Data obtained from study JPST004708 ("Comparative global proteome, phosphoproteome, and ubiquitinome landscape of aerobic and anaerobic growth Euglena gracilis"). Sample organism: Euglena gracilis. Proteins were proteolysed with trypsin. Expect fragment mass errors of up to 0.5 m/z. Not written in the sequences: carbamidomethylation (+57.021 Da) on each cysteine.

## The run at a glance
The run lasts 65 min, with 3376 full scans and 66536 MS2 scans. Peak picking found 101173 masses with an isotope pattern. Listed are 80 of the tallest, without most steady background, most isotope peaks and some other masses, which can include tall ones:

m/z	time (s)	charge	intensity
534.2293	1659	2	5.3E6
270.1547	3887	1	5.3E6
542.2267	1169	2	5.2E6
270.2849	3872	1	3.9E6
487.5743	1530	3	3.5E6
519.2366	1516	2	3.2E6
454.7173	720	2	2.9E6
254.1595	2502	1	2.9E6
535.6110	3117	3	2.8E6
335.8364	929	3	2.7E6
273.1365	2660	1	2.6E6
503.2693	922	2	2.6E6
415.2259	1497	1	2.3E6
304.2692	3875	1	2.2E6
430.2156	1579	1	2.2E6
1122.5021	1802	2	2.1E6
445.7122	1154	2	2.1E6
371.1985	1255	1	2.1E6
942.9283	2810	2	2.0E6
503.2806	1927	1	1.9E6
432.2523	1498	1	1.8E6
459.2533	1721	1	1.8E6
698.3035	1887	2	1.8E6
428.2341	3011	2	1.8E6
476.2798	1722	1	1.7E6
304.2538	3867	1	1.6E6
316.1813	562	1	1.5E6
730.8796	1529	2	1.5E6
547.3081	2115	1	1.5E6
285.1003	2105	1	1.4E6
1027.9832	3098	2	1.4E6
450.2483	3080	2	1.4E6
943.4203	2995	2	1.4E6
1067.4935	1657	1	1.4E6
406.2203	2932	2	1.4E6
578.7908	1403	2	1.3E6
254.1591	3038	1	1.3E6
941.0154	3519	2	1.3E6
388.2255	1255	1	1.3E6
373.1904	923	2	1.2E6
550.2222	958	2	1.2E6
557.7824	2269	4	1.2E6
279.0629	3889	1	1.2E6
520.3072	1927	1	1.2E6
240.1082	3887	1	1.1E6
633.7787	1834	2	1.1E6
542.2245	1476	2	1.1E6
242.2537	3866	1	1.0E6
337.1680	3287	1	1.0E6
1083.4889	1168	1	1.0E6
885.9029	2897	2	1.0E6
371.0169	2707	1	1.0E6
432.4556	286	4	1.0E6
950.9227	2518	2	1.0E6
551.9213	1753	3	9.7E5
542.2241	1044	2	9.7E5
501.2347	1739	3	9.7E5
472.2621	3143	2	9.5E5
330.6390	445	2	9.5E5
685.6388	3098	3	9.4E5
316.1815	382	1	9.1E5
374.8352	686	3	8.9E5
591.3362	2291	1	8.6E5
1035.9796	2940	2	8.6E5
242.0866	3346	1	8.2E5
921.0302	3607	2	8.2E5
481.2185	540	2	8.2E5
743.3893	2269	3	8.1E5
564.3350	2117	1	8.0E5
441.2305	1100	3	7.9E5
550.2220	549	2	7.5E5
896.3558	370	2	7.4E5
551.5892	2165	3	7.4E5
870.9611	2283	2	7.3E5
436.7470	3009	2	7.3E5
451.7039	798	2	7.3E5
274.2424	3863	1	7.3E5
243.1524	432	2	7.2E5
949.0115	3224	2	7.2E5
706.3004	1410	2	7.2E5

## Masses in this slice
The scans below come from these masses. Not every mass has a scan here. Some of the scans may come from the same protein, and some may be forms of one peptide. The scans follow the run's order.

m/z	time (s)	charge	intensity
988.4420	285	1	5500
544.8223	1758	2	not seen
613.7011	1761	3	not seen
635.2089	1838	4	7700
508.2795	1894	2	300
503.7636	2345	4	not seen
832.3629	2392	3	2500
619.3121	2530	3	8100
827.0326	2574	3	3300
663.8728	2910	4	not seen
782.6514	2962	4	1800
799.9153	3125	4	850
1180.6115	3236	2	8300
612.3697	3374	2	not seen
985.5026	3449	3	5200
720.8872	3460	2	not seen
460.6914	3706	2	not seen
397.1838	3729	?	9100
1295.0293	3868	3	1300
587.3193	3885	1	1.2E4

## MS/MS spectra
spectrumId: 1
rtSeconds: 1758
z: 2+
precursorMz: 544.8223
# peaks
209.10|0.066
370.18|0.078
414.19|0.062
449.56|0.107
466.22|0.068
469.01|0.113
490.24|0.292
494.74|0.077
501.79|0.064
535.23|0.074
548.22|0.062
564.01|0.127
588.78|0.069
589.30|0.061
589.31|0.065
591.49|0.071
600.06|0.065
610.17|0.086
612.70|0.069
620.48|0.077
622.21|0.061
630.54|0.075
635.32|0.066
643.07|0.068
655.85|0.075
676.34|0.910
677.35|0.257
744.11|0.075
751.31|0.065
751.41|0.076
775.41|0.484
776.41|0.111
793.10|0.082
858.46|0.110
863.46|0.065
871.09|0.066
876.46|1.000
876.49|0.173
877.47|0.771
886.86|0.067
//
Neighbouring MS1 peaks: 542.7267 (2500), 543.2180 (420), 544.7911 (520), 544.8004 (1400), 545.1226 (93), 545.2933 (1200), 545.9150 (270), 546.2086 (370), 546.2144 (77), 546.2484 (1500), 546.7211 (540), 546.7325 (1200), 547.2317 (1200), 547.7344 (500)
Fragment ions:
490.24,y4
589.31,y5 +V
676.34,y6 +S
775.41,y7 +V
876.46,y8 +T
858.46,y8-H2O
677.35,y6 isotope
776.41,y7 isotope
Assignment: VITVSVISDR, probability 0.99
From: 40S ribosomal protein S25 (A0A7L5NVI3, Euglena gracilis)

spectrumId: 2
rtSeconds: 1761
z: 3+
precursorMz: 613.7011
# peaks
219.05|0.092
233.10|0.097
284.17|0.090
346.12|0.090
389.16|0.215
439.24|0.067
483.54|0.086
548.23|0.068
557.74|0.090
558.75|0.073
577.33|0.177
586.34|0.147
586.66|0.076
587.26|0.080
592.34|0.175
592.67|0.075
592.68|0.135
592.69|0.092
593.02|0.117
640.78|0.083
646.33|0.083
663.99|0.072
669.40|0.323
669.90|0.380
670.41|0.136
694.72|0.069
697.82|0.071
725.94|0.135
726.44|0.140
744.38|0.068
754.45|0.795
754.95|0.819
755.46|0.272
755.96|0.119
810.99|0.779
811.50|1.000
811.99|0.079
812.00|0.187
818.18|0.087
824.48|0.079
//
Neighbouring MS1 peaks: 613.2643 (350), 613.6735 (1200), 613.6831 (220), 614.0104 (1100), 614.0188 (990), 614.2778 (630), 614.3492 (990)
Fragment ions:
577.33,y11 2+
669.90,y13 2+ +IA
725.94,y14 2+ +L
754.95,y15 2+ +G
811.50,y16 2+ +I
219.05,b2 +AM[+15.9949]
389.16,b4 +IG
439.24,y4-NH3
Assignment: AM[+15.9949]IGLIAGGGRIEKPVLK, probability 0.90
From: 60S large subunit ribosomal protein uL2 (A0A7L5NWP8, Euglena gracilis)

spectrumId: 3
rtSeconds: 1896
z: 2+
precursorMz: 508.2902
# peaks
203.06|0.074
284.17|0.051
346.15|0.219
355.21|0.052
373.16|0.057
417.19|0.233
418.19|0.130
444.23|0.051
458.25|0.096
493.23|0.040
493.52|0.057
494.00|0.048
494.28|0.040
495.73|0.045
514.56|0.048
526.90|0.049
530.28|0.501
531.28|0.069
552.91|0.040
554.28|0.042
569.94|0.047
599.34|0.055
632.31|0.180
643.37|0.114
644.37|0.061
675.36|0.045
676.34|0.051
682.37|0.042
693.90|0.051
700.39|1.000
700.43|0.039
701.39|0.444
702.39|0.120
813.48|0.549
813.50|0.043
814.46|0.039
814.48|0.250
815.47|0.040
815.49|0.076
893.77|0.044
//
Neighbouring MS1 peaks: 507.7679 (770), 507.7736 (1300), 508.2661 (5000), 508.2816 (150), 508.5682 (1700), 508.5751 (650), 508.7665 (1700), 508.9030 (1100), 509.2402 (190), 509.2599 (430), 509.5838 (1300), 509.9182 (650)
Fragment ions:
346.15,y4
417.19,y5 +A
530.28,y6 +I
643.37,y7 +L
700.39,y8 +G
813.48,y9 +I
203.06,b2 +AM
373.16,b4 +IG
599.34,b6 +LI
682.37,y8-H2O
355.21,b4-H2O
458.25,a5
531.28,y6 isotope
644.37,y7 isotope
Assignment: AMIGLIAGGGR, probability 0.99
From: 60S large subunit ribosomal protein uL2 (A0A7L5NWP8, Euglena gracilis)

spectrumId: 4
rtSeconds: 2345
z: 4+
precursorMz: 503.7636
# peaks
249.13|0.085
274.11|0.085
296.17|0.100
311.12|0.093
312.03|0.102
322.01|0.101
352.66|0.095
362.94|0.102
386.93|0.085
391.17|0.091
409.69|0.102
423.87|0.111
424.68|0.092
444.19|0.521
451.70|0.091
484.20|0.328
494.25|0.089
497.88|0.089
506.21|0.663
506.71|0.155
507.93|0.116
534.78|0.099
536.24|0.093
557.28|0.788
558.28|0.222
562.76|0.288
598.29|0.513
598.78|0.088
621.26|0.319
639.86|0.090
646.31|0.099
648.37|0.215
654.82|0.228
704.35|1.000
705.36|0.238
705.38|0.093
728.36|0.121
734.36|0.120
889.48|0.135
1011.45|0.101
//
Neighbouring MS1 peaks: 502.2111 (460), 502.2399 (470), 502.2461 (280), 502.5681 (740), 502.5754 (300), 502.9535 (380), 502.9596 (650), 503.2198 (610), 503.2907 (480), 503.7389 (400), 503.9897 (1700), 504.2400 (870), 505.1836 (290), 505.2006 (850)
Fragment ions:
484.20,y4
621.26,y5 +H
734.36,y6 +I
1011.45,y8 +YN
506.21,y8 2+
562.76,y9 2+ +I
598.29,y10 2+ +A
654.82,y11 2+ +L
728.36,y12 2+ +F
444.19,b4
557.28,b5 +I
704.35,b6 +F
352.66,b6 2+
409.69,b7 2+ +L
639.86,b11 2+
311.12,b3-H2O or y5 2+
558.28,b5 isotope
705.36,b6 isotope
Assignment: RATDIFLAIYNIHHDGR, probability 0.99
From: Carotene hydroxylase (CYP97F2, A0A1Y1C3J7, Euglena gracilis)

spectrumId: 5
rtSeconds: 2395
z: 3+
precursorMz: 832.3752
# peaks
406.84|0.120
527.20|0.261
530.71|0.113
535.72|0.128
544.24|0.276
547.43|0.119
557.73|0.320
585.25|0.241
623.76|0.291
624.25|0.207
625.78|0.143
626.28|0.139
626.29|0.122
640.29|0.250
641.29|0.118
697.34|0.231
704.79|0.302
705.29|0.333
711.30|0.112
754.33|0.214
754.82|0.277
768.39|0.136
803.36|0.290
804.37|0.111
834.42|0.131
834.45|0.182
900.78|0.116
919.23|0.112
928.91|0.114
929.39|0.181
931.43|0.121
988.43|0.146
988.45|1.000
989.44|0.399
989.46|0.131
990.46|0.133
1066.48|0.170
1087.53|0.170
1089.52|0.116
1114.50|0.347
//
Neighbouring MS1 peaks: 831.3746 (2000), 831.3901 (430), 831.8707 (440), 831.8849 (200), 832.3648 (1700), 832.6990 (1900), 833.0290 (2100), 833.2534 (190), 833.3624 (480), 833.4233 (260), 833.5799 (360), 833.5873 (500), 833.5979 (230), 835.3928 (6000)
Fragment ions:
527.20,y4
640.29,y5 +I
803.36,y6 +Y
931.43,y7 +Q
988.45,y8 +G
1087.53,y9 +V
544.24,y9 2+
625.78,y10 2+ +Y
697.34,b6
768.39,b7 +A
1114.50,b10 +CEG
557.73,b10 2+
623.76,b11 2+ +M
705.29,b12 2+ +Y
754.82,b13 2+ +V
928.91,b16 2+ +GQY
1066.48,b18 2+ +IY
641.29,y5 isotope
804.37,y6 isotope
989.44,y8 isotope
Assignment: VTHLM[+15.9949]VACEGMYVGQYIYCGK, probability 0.98
From: 60S large subunit ribosomal protein uL2 (A0A7L5NWP8, Euglena gracilis)

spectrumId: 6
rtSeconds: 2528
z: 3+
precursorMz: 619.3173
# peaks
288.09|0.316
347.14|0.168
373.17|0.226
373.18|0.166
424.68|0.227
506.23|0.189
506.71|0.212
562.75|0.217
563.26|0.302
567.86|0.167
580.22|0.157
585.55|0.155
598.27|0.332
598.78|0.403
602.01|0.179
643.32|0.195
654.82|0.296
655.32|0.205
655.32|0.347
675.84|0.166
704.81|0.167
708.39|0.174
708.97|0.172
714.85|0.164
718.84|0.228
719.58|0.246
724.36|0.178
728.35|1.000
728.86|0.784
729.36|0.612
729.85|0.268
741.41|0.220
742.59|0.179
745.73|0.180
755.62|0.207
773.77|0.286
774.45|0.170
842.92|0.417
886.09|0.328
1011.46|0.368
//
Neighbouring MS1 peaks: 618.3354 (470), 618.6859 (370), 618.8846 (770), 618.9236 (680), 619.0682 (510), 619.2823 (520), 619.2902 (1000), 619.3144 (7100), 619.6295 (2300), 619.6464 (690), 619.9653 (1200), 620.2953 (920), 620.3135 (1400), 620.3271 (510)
Compared with scan 4, the neutral mass is about 156.10 Da lighter. Shared peaks include that scan's y8, y8 2+, y9 2+, y10 2+ and y12 2+. Shifted by that mass: scan 4's b4 to 288.09 (b3 here).
Fragment ions:
347.14,y3 +DGR
424.68,y7 2+
1011.46,y8 +Y
506.71,y8 2+
563.26,y9 2+ +I
598.78,y10 2+ +A
655.32,y11 2+ +L
728.35,y12 2+ +F
842.92,y14 2+ +DI
288.09,b3 +ATD
755.62,b13 2+
719.58,y12-H2O 2+
643.32,b6-H2O
373.17,a4
Assignment: ATDIFLAIYNIHHDGR, probability 0.99
From: Carotene hydroxylase (CYP97F2, A0A1Y1C3J7, Euglena gracilis)

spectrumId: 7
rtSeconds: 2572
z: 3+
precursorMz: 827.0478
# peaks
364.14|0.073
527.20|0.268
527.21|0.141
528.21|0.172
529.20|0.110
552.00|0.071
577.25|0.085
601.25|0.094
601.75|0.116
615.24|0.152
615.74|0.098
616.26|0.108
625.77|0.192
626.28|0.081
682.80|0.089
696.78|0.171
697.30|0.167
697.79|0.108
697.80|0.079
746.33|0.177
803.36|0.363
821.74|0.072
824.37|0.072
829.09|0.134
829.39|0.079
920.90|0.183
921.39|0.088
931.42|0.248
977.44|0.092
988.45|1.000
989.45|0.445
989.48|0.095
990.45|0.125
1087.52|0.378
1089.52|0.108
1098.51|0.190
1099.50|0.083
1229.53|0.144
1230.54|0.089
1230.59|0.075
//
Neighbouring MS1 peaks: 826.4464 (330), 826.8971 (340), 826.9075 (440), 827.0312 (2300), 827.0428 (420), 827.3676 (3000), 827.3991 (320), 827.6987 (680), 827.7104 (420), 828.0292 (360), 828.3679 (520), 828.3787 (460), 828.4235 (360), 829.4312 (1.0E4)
Relative to scan 5, this peptide measures about 15.98 Da lighter. Recurring here: that scan's y4, y6, y7, y8, y9 and y10 2+. Moved by the same mass, divided by the ion's charge: that scan's b10 to 1098.51, b16 2+ to 920.90.
Fragment ions:
364.14,y3 +CGK
527.20,y4 +Y
803.36,y6 +YI
931.42,y7 +Q
988.45,y8 +G
1087.52,y9 +V
625.77,y10 2+ +Y
1098.51,b10
1229.53,b11 +M
615.24,b11 2+
696.78,b12 2+ +Y
746.33,b13 2+ +V
920.90,b16 2+ +GQY
977.44,b17 2+ +I
989.45,y8 isotope
1099.50,b10 isotope
1230.54,b11 isotope
Assignment: VTHLMVACEGMYVGQYIYCGK, probability 0.90
From: 60S large subunit ribosomal protein uL2 (A0A7L5NWP8, Euglena gracilis)

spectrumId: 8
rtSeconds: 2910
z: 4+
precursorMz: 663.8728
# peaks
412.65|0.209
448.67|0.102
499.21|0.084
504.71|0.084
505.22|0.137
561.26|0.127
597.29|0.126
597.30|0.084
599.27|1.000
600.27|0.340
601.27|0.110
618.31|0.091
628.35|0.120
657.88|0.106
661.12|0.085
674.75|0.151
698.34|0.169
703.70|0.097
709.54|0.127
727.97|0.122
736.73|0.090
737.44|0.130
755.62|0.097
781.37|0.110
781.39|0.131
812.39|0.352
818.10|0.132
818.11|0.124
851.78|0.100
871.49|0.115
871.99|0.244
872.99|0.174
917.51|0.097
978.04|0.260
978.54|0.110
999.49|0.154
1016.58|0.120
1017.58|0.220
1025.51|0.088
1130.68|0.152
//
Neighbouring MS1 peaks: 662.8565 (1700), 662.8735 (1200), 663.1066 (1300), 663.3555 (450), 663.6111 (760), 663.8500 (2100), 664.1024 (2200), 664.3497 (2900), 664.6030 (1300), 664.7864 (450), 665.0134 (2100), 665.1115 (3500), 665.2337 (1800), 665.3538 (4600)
Fragment ions:
599.27,y5
812.39,y7 +NV
1025.51,y10 +GGV
917.51,b9
1016.58,b10 +V
657.88,b13 2+ +LKG
505.22,b15 3+ +VV
871.99,b18 2+ +DGG
978.54,b20 2+ +VN
999.49,b10-NH3
698.34,y6 or y14 2+
600.27,y5 isotope
Assignment: VTTGARIFAVLKGVVDGGVNVPHSMK, probability 0.90
From: 60S large subunit ribosomal protein uL18 (A0A7L5NT06, Euglena gracilis)

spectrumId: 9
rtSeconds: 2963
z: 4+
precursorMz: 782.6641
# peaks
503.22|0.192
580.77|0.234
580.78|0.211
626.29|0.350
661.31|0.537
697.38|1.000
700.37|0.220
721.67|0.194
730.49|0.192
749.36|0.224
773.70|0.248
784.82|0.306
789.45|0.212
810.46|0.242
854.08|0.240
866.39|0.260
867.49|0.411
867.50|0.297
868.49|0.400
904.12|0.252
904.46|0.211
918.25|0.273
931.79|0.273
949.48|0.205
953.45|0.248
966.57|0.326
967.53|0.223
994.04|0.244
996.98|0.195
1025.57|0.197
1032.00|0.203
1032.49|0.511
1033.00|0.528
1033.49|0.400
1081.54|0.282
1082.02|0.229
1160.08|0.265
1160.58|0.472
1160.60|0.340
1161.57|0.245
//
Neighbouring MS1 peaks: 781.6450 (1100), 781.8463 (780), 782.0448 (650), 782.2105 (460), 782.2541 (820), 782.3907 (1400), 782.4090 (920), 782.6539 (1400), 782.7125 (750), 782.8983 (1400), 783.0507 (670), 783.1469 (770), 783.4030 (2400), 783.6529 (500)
Fragment ions:
866.39,y8
953.45,y15 2+
996.98,y16 2+ +S
1032.49,y17 2+ +A
1081.54,y18 2+ +V
721.67,y18 3+
773.70,y20 3+ +GV
626.29,b5
697.38,b6 +A
810.46,b7 +L
867.49,b8 +G
966.57,b9 +V
994.04,b17 2+
967.53,b9 isotope
Assignment: RQLLDALGVVASEYRWKIYENGFSGQK, probability 0.90
From: Beta-1,3-glucan phosphorylase (LDP1, A0A8D4WZD9, Euglena gracilis)

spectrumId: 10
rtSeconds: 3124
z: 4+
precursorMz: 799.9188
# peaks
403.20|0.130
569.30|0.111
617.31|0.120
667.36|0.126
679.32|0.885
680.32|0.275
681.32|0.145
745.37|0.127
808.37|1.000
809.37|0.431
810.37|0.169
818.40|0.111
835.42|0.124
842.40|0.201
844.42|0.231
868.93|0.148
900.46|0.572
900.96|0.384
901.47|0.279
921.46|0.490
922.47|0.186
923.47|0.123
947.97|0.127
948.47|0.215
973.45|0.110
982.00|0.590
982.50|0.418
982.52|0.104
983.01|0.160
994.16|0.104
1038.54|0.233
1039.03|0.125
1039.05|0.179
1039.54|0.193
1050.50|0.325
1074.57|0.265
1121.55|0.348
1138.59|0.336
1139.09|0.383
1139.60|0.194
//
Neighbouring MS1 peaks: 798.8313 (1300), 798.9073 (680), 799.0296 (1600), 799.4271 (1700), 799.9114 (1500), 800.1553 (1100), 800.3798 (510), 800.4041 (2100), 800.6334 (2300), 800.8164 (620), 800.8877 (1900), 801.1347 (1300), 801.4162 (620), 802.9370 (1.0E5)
Fragment ions:
403.20,y4
679.32,y6 +FE
808.37,y7 +E
921.46,y8 +L
1050.50,y9 +E
1121.55,y10 +A
569.30,b5
844.42,b15 2+
900.46,b16 2+ +L
982.00,b17 2+ +Y
1038.54,b18 2+ +L
1074.57,b19 2+ +A
1139.09,b20 2+ +E
667.36,b6-NH3
835.42,b15-NH3 2+ or b15-H2O 2+
973.45,b17-NH3 2+ or b17-H2O 2+
994.16,y18 2+ or b26 3+
680.32,y6 isotope
809.37,y7 isotope
922.47,y8 isotope
Assignment: NILDIDEKIRSSQSSLYLAELEFENAAK, probability 0.90
From: ATP synthase subunit b, chloroplastic (atpF, P30393, Euglena gracilis)

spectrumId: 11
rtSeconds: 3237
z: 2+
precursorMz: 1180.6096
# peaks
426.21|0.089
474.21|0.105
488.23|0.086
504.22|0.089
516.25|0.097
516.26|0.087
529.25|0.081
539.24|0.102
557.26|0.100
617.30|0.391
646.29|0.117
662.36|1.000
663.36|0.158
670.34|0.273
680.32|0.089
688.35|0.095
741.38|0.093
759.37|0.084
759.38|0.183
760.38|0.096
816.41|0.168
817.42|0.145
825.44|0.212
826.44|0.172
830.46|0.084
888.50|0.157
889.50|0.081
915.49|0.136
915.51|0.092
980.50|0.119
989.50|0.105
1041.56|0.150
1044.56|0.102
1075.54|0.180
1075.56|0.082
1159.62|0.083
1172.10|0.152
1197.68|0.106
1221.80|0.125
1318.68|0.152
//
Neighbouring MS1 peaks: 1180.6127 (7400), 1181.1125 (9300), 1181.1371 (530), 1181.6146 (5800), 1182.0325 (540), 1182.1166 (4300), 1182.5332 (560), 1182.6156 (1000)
Fragment ions:
662.36,y6
825.44,y7 +Y
1075.54,y9 +SY
516.25,b5
617.30,b6 +T
688.35,b7 +A
759.38,b8 +A
816.41,b9 +G
915.49,b10 +V
670.34,b7-H2O
741.38,b8-H2O
488.23,a5
663.36,y6 isotope
760.38,b8 isotope
Assignment: ISAMITAAGVQIESYYPSLFAK, probability 0.90
From: 60S large subunit ribosomal protein P1 (A0A7L5NT36, Euglena gracilis)

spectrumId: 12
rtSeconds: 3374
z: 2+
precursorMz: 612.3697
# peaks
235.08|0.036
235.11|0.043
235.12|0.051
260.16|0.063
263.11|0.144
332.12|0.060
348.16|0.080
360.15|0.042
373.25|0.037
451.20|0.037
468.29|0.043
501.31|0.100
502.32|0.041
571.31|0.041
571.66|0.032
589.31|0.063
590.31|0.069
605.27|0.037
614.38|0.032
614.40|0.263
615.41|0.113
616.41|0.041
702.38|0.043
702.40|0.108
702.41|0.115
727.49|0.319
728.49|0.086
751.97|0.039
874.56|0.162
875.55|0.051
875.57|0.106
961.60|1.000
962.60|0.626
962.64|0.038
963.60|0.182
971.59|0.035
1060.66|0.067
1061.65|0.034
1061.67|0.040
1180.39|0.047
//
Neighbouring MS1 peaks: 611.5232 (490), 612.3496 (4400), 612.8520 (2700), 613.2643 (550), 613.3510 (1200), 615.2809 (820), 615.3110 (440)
Fragment ions:
260.16,y2 +LK
373.25,y3 +L
501.31,y4 +Q
614.40,y5 +L
727.49,y6 +L
874.56,y7 +F
961.60,y8 +S
263.11,b2 +YV
332.12,b3-H2O
235.12,a2
502.32,y4 isotope
615.41,y5 isotope
728.49,y6 isotope
875.55,y7 isotope
962.60,y8 isotope
Assignment: YVSFLLQLLK, probability 0.99
From: Beta-1,3-glucan phosphorylase (LDP1, A0A8D4WZD9, Euglena gracilis)

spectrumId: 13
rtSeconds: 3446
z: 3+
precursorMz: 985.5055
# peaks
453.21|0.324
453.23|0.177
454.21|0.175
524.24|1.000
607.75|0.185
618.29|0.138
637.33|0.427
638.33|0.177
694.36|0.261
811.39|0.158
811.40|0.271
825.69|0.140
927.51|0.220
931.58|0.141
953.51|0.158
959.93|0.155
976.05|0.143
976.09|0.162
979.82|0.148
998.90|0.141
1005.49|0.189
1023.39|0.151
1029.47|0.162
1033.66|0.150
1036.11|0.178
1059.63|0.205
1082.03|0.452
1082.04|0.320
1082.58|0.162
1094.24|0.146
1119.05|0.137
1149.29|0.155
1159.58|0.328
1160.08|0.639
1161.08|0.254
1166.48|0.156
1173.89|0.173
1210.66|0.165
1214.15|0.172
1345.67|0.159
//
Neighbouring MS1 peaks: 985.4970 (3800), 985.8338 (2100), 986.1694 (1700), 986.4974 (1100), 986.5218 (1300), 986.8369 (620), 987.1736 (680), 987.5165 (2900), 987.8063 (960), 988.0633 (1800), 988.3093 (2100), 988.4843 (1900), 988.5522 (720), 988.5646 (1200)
Relative to scan 9, this peptide measures about 173.13 Da lighter. The peaks in common include that scan's y18 2+. Moved by the same mass: that scan's b5 to 453.21 (b4 here), b6 to 524.24 (b5 here), b7 to 637.33 (b6 here), b8 to 694.36 (b7 here).
Fragment ions:
1029.47,y9
1082.03,y18 2+
1160.08,y20 2+ +GV
811.40,y21 3+ +L
453.21,b4
524.24,b5 +A
637.33,b6 +L
694.36,b7 +G
1166.48,b20 2+
1036.11,b18-H2O 2+
979.82,precursor-H2O 3+
638.33,b6 isotope
Assignment: [-17.0265]-QLLDALGVVASEYRWKIYENGFSGQK, probability 0.90
From: Beta-1,3-glucan phosphorylase (LDP1, A0A8D4WZD9, Euglena gracilis)

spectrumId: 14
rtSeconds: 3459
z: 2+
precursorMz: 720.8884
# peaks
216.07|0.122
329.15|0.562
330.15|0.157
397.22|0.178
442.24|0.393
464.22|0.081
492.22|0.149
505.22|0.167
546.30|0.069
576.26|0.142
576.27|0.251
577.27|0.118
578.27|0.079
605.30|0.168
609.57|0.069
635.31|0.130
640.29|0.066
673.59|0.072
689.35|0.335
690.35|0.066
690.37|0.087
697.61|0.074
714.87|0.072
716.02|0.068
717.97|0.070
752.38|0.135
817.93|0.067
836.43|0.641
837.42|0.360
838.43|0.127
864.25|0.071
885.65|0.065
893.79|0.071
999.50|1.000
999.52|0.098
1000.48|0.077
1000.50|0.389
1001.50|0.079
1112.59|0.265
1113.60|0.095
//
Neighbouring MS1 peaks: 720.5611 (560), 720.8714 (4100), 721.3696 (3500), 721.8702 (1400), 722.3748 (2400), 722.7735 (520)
Fragment ions:
505.22,y4
576.27,y5 +A
689.35,y6 +I
836.43,y7 +F
999.50,y8 +Y
1112.59,y9 +L
216.07,b2 +TN
329.15,b3 +L
442.24,b4 +L
605.30,b5 +Y
752.38,b6 +F
690.35,y6 isotope
837.42,y7 isotope
1113.60,y9 isotope
Assignment: TNLLYFIASWGR, probability 0.99
From: glucan endo-1,3-beta-D-glucosidase (ENG2, A0A8D4WX44, Euglena gracilis)

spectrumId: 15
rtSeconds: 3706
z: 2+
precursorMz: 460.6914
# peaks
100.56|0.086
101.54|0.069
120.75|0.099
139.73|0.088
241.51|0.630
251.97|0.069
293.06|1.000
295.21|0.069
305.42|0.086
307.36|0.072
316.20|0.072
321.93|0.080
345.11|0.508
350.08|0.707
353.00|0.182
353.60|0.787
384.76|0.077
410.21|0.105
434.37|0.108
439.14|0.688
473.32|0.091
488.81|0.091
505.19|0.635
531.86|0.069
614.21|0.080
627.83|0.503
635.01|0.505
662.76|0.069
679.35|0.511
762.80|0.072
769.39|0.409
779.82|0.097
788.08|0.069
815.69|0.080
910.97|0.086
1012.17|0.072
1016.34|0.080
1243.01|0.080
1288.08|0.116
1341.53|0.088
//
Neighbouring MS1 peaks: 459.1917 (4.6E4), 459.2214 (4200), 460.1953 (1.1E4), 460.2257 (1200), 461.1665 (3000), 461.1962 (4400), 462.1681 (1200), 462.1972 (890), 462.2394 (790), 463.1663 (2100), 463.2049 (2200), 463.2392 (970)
Fragment ions: -
Assignment: none found

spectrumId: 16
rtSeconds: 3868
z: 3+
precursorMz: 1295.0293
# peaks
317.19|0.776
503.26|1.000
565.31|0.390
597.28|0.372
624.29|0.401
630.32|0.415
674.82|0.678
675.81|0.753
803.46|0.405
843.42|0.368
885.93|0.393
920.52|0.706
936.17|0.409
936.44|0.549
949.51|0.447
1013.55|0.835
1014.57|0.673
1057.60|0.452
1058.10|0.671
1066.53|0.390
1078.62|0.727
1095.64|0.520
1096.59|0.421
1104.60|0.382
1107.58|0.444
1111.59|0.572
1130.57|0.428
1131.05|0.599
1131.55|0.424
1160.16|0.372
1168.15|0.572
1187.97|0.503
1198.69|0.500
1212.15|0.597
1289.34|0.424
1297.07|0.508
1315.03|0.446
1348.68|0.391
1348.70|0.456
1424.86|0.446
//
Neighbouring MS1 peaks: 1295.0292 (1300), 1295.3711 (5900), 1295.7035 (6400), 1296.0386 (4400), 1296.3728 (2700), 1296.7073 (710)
Fragment ions:
317.19,y3 +AVK
503.26,y4 +W
1348.70,y11
1131.05,y20 2+
1058.10,b20 2+
1168.15,b22 2+ +GY
1212.15,b23 2+ +S
920.52,b17-H2O 2+
1013.55,b9 or y18 2+
1289.34,precursor-H2O 3+
Assignment: ELTWVTGIILAILTVSFGVTGYSLPWDQVGYWAVK, probability 0.60
From: Cytochrome b6 (petB, P31480, Euglena gracilis), if the peptide is right

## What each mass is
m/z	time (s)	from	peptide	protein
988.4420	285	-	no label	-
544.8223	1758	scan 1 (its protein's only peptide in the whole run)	VITVSVISDR	40S ribosomal protein S25 (A0A7L5NVI3) (rests on one peptide)
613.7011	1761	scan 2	AM[+15.9949]IGLIAGGGRIEKPVLK	60S large subunit ribosomal protein uL2 (A0A7L5NWP8)
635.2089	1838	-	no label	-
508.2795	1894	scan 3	AMIGLIAGGGR	60S large subunit ribosomal protein uL2 (A0A7L5NWP8)
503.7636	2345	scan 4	RATDIFLAIYNIHHDGR	CYP97F2
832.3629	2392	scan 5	VTHLM[+15.9949]VACEGMYVGQYIYCGK	60S large subunit ribosomal protein uL2 (A0A7L5NWP8)
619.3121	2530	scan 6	ATDIFLAIYNIHHDGR	CYP97F2
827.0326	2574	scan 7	VTHLMVACEGMYVGQYIYCGK	60S large subunit ribosomal protein uL2 (A0A7L5NWP8)
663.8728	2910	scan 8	VTTGARIFAVLKGVVDGGVNVPHSMK	60S large subunit ribosomal protein uL18 (A0A7L5NT06)
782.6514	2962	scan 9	RQLLDALGVVASEYRWKIYENGFSGQK	LDP1
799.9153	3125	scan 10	NILDIDEKIRSSQSSLYLAELEFENAAK	atpF
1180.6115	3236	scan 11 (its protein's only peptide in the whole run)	ISAMITAAGVQIESYYPSLFAK	60S large subunit ribosomal protein P1 (A0A7L5NT36) (rests on one peptide)
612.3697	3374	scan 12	YVSFLLQLLK	LDP1
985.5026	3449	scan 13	[-17.0265]-QLLDALGVVASEYRWKIYENGFSGQK	LDP1
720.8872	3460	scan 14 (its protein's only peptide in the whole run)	TNLLYFIASWGR	ENG2 (rests on one peptide)
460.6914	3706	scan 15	no label	-
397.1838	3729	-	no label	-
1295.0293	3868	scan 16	ELTWVTGIILAILTVSFGVTGYSLPWDQVGYWAVK (uncertain)	petB, if the peptide is right
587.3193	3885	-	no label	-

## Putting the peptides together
- Scans 2, 3, 5 and 7: 3 peptides of 60S large subunit ribosomal protein uL2 (A0A7L5NWP8, Euglena gracilis). These scans cover residues 72-92 and 164-181 of its 264 residues.
- Scans 4 and 6: 2 peptides of Carotene hydroxylase (CYP97F2, A0A1Y1C3J7, Euglena gracilis). These scans cover residues 557-573 of its 691 residues.
- Scans 9, 12 and 13: 3 peptides of Beta-1,3-glucan phosphorylase (LDP1, A0A8D4WZD9, Euglena gracilis). These scans cover residues 674-683 and 726-752 of its 1150 residues.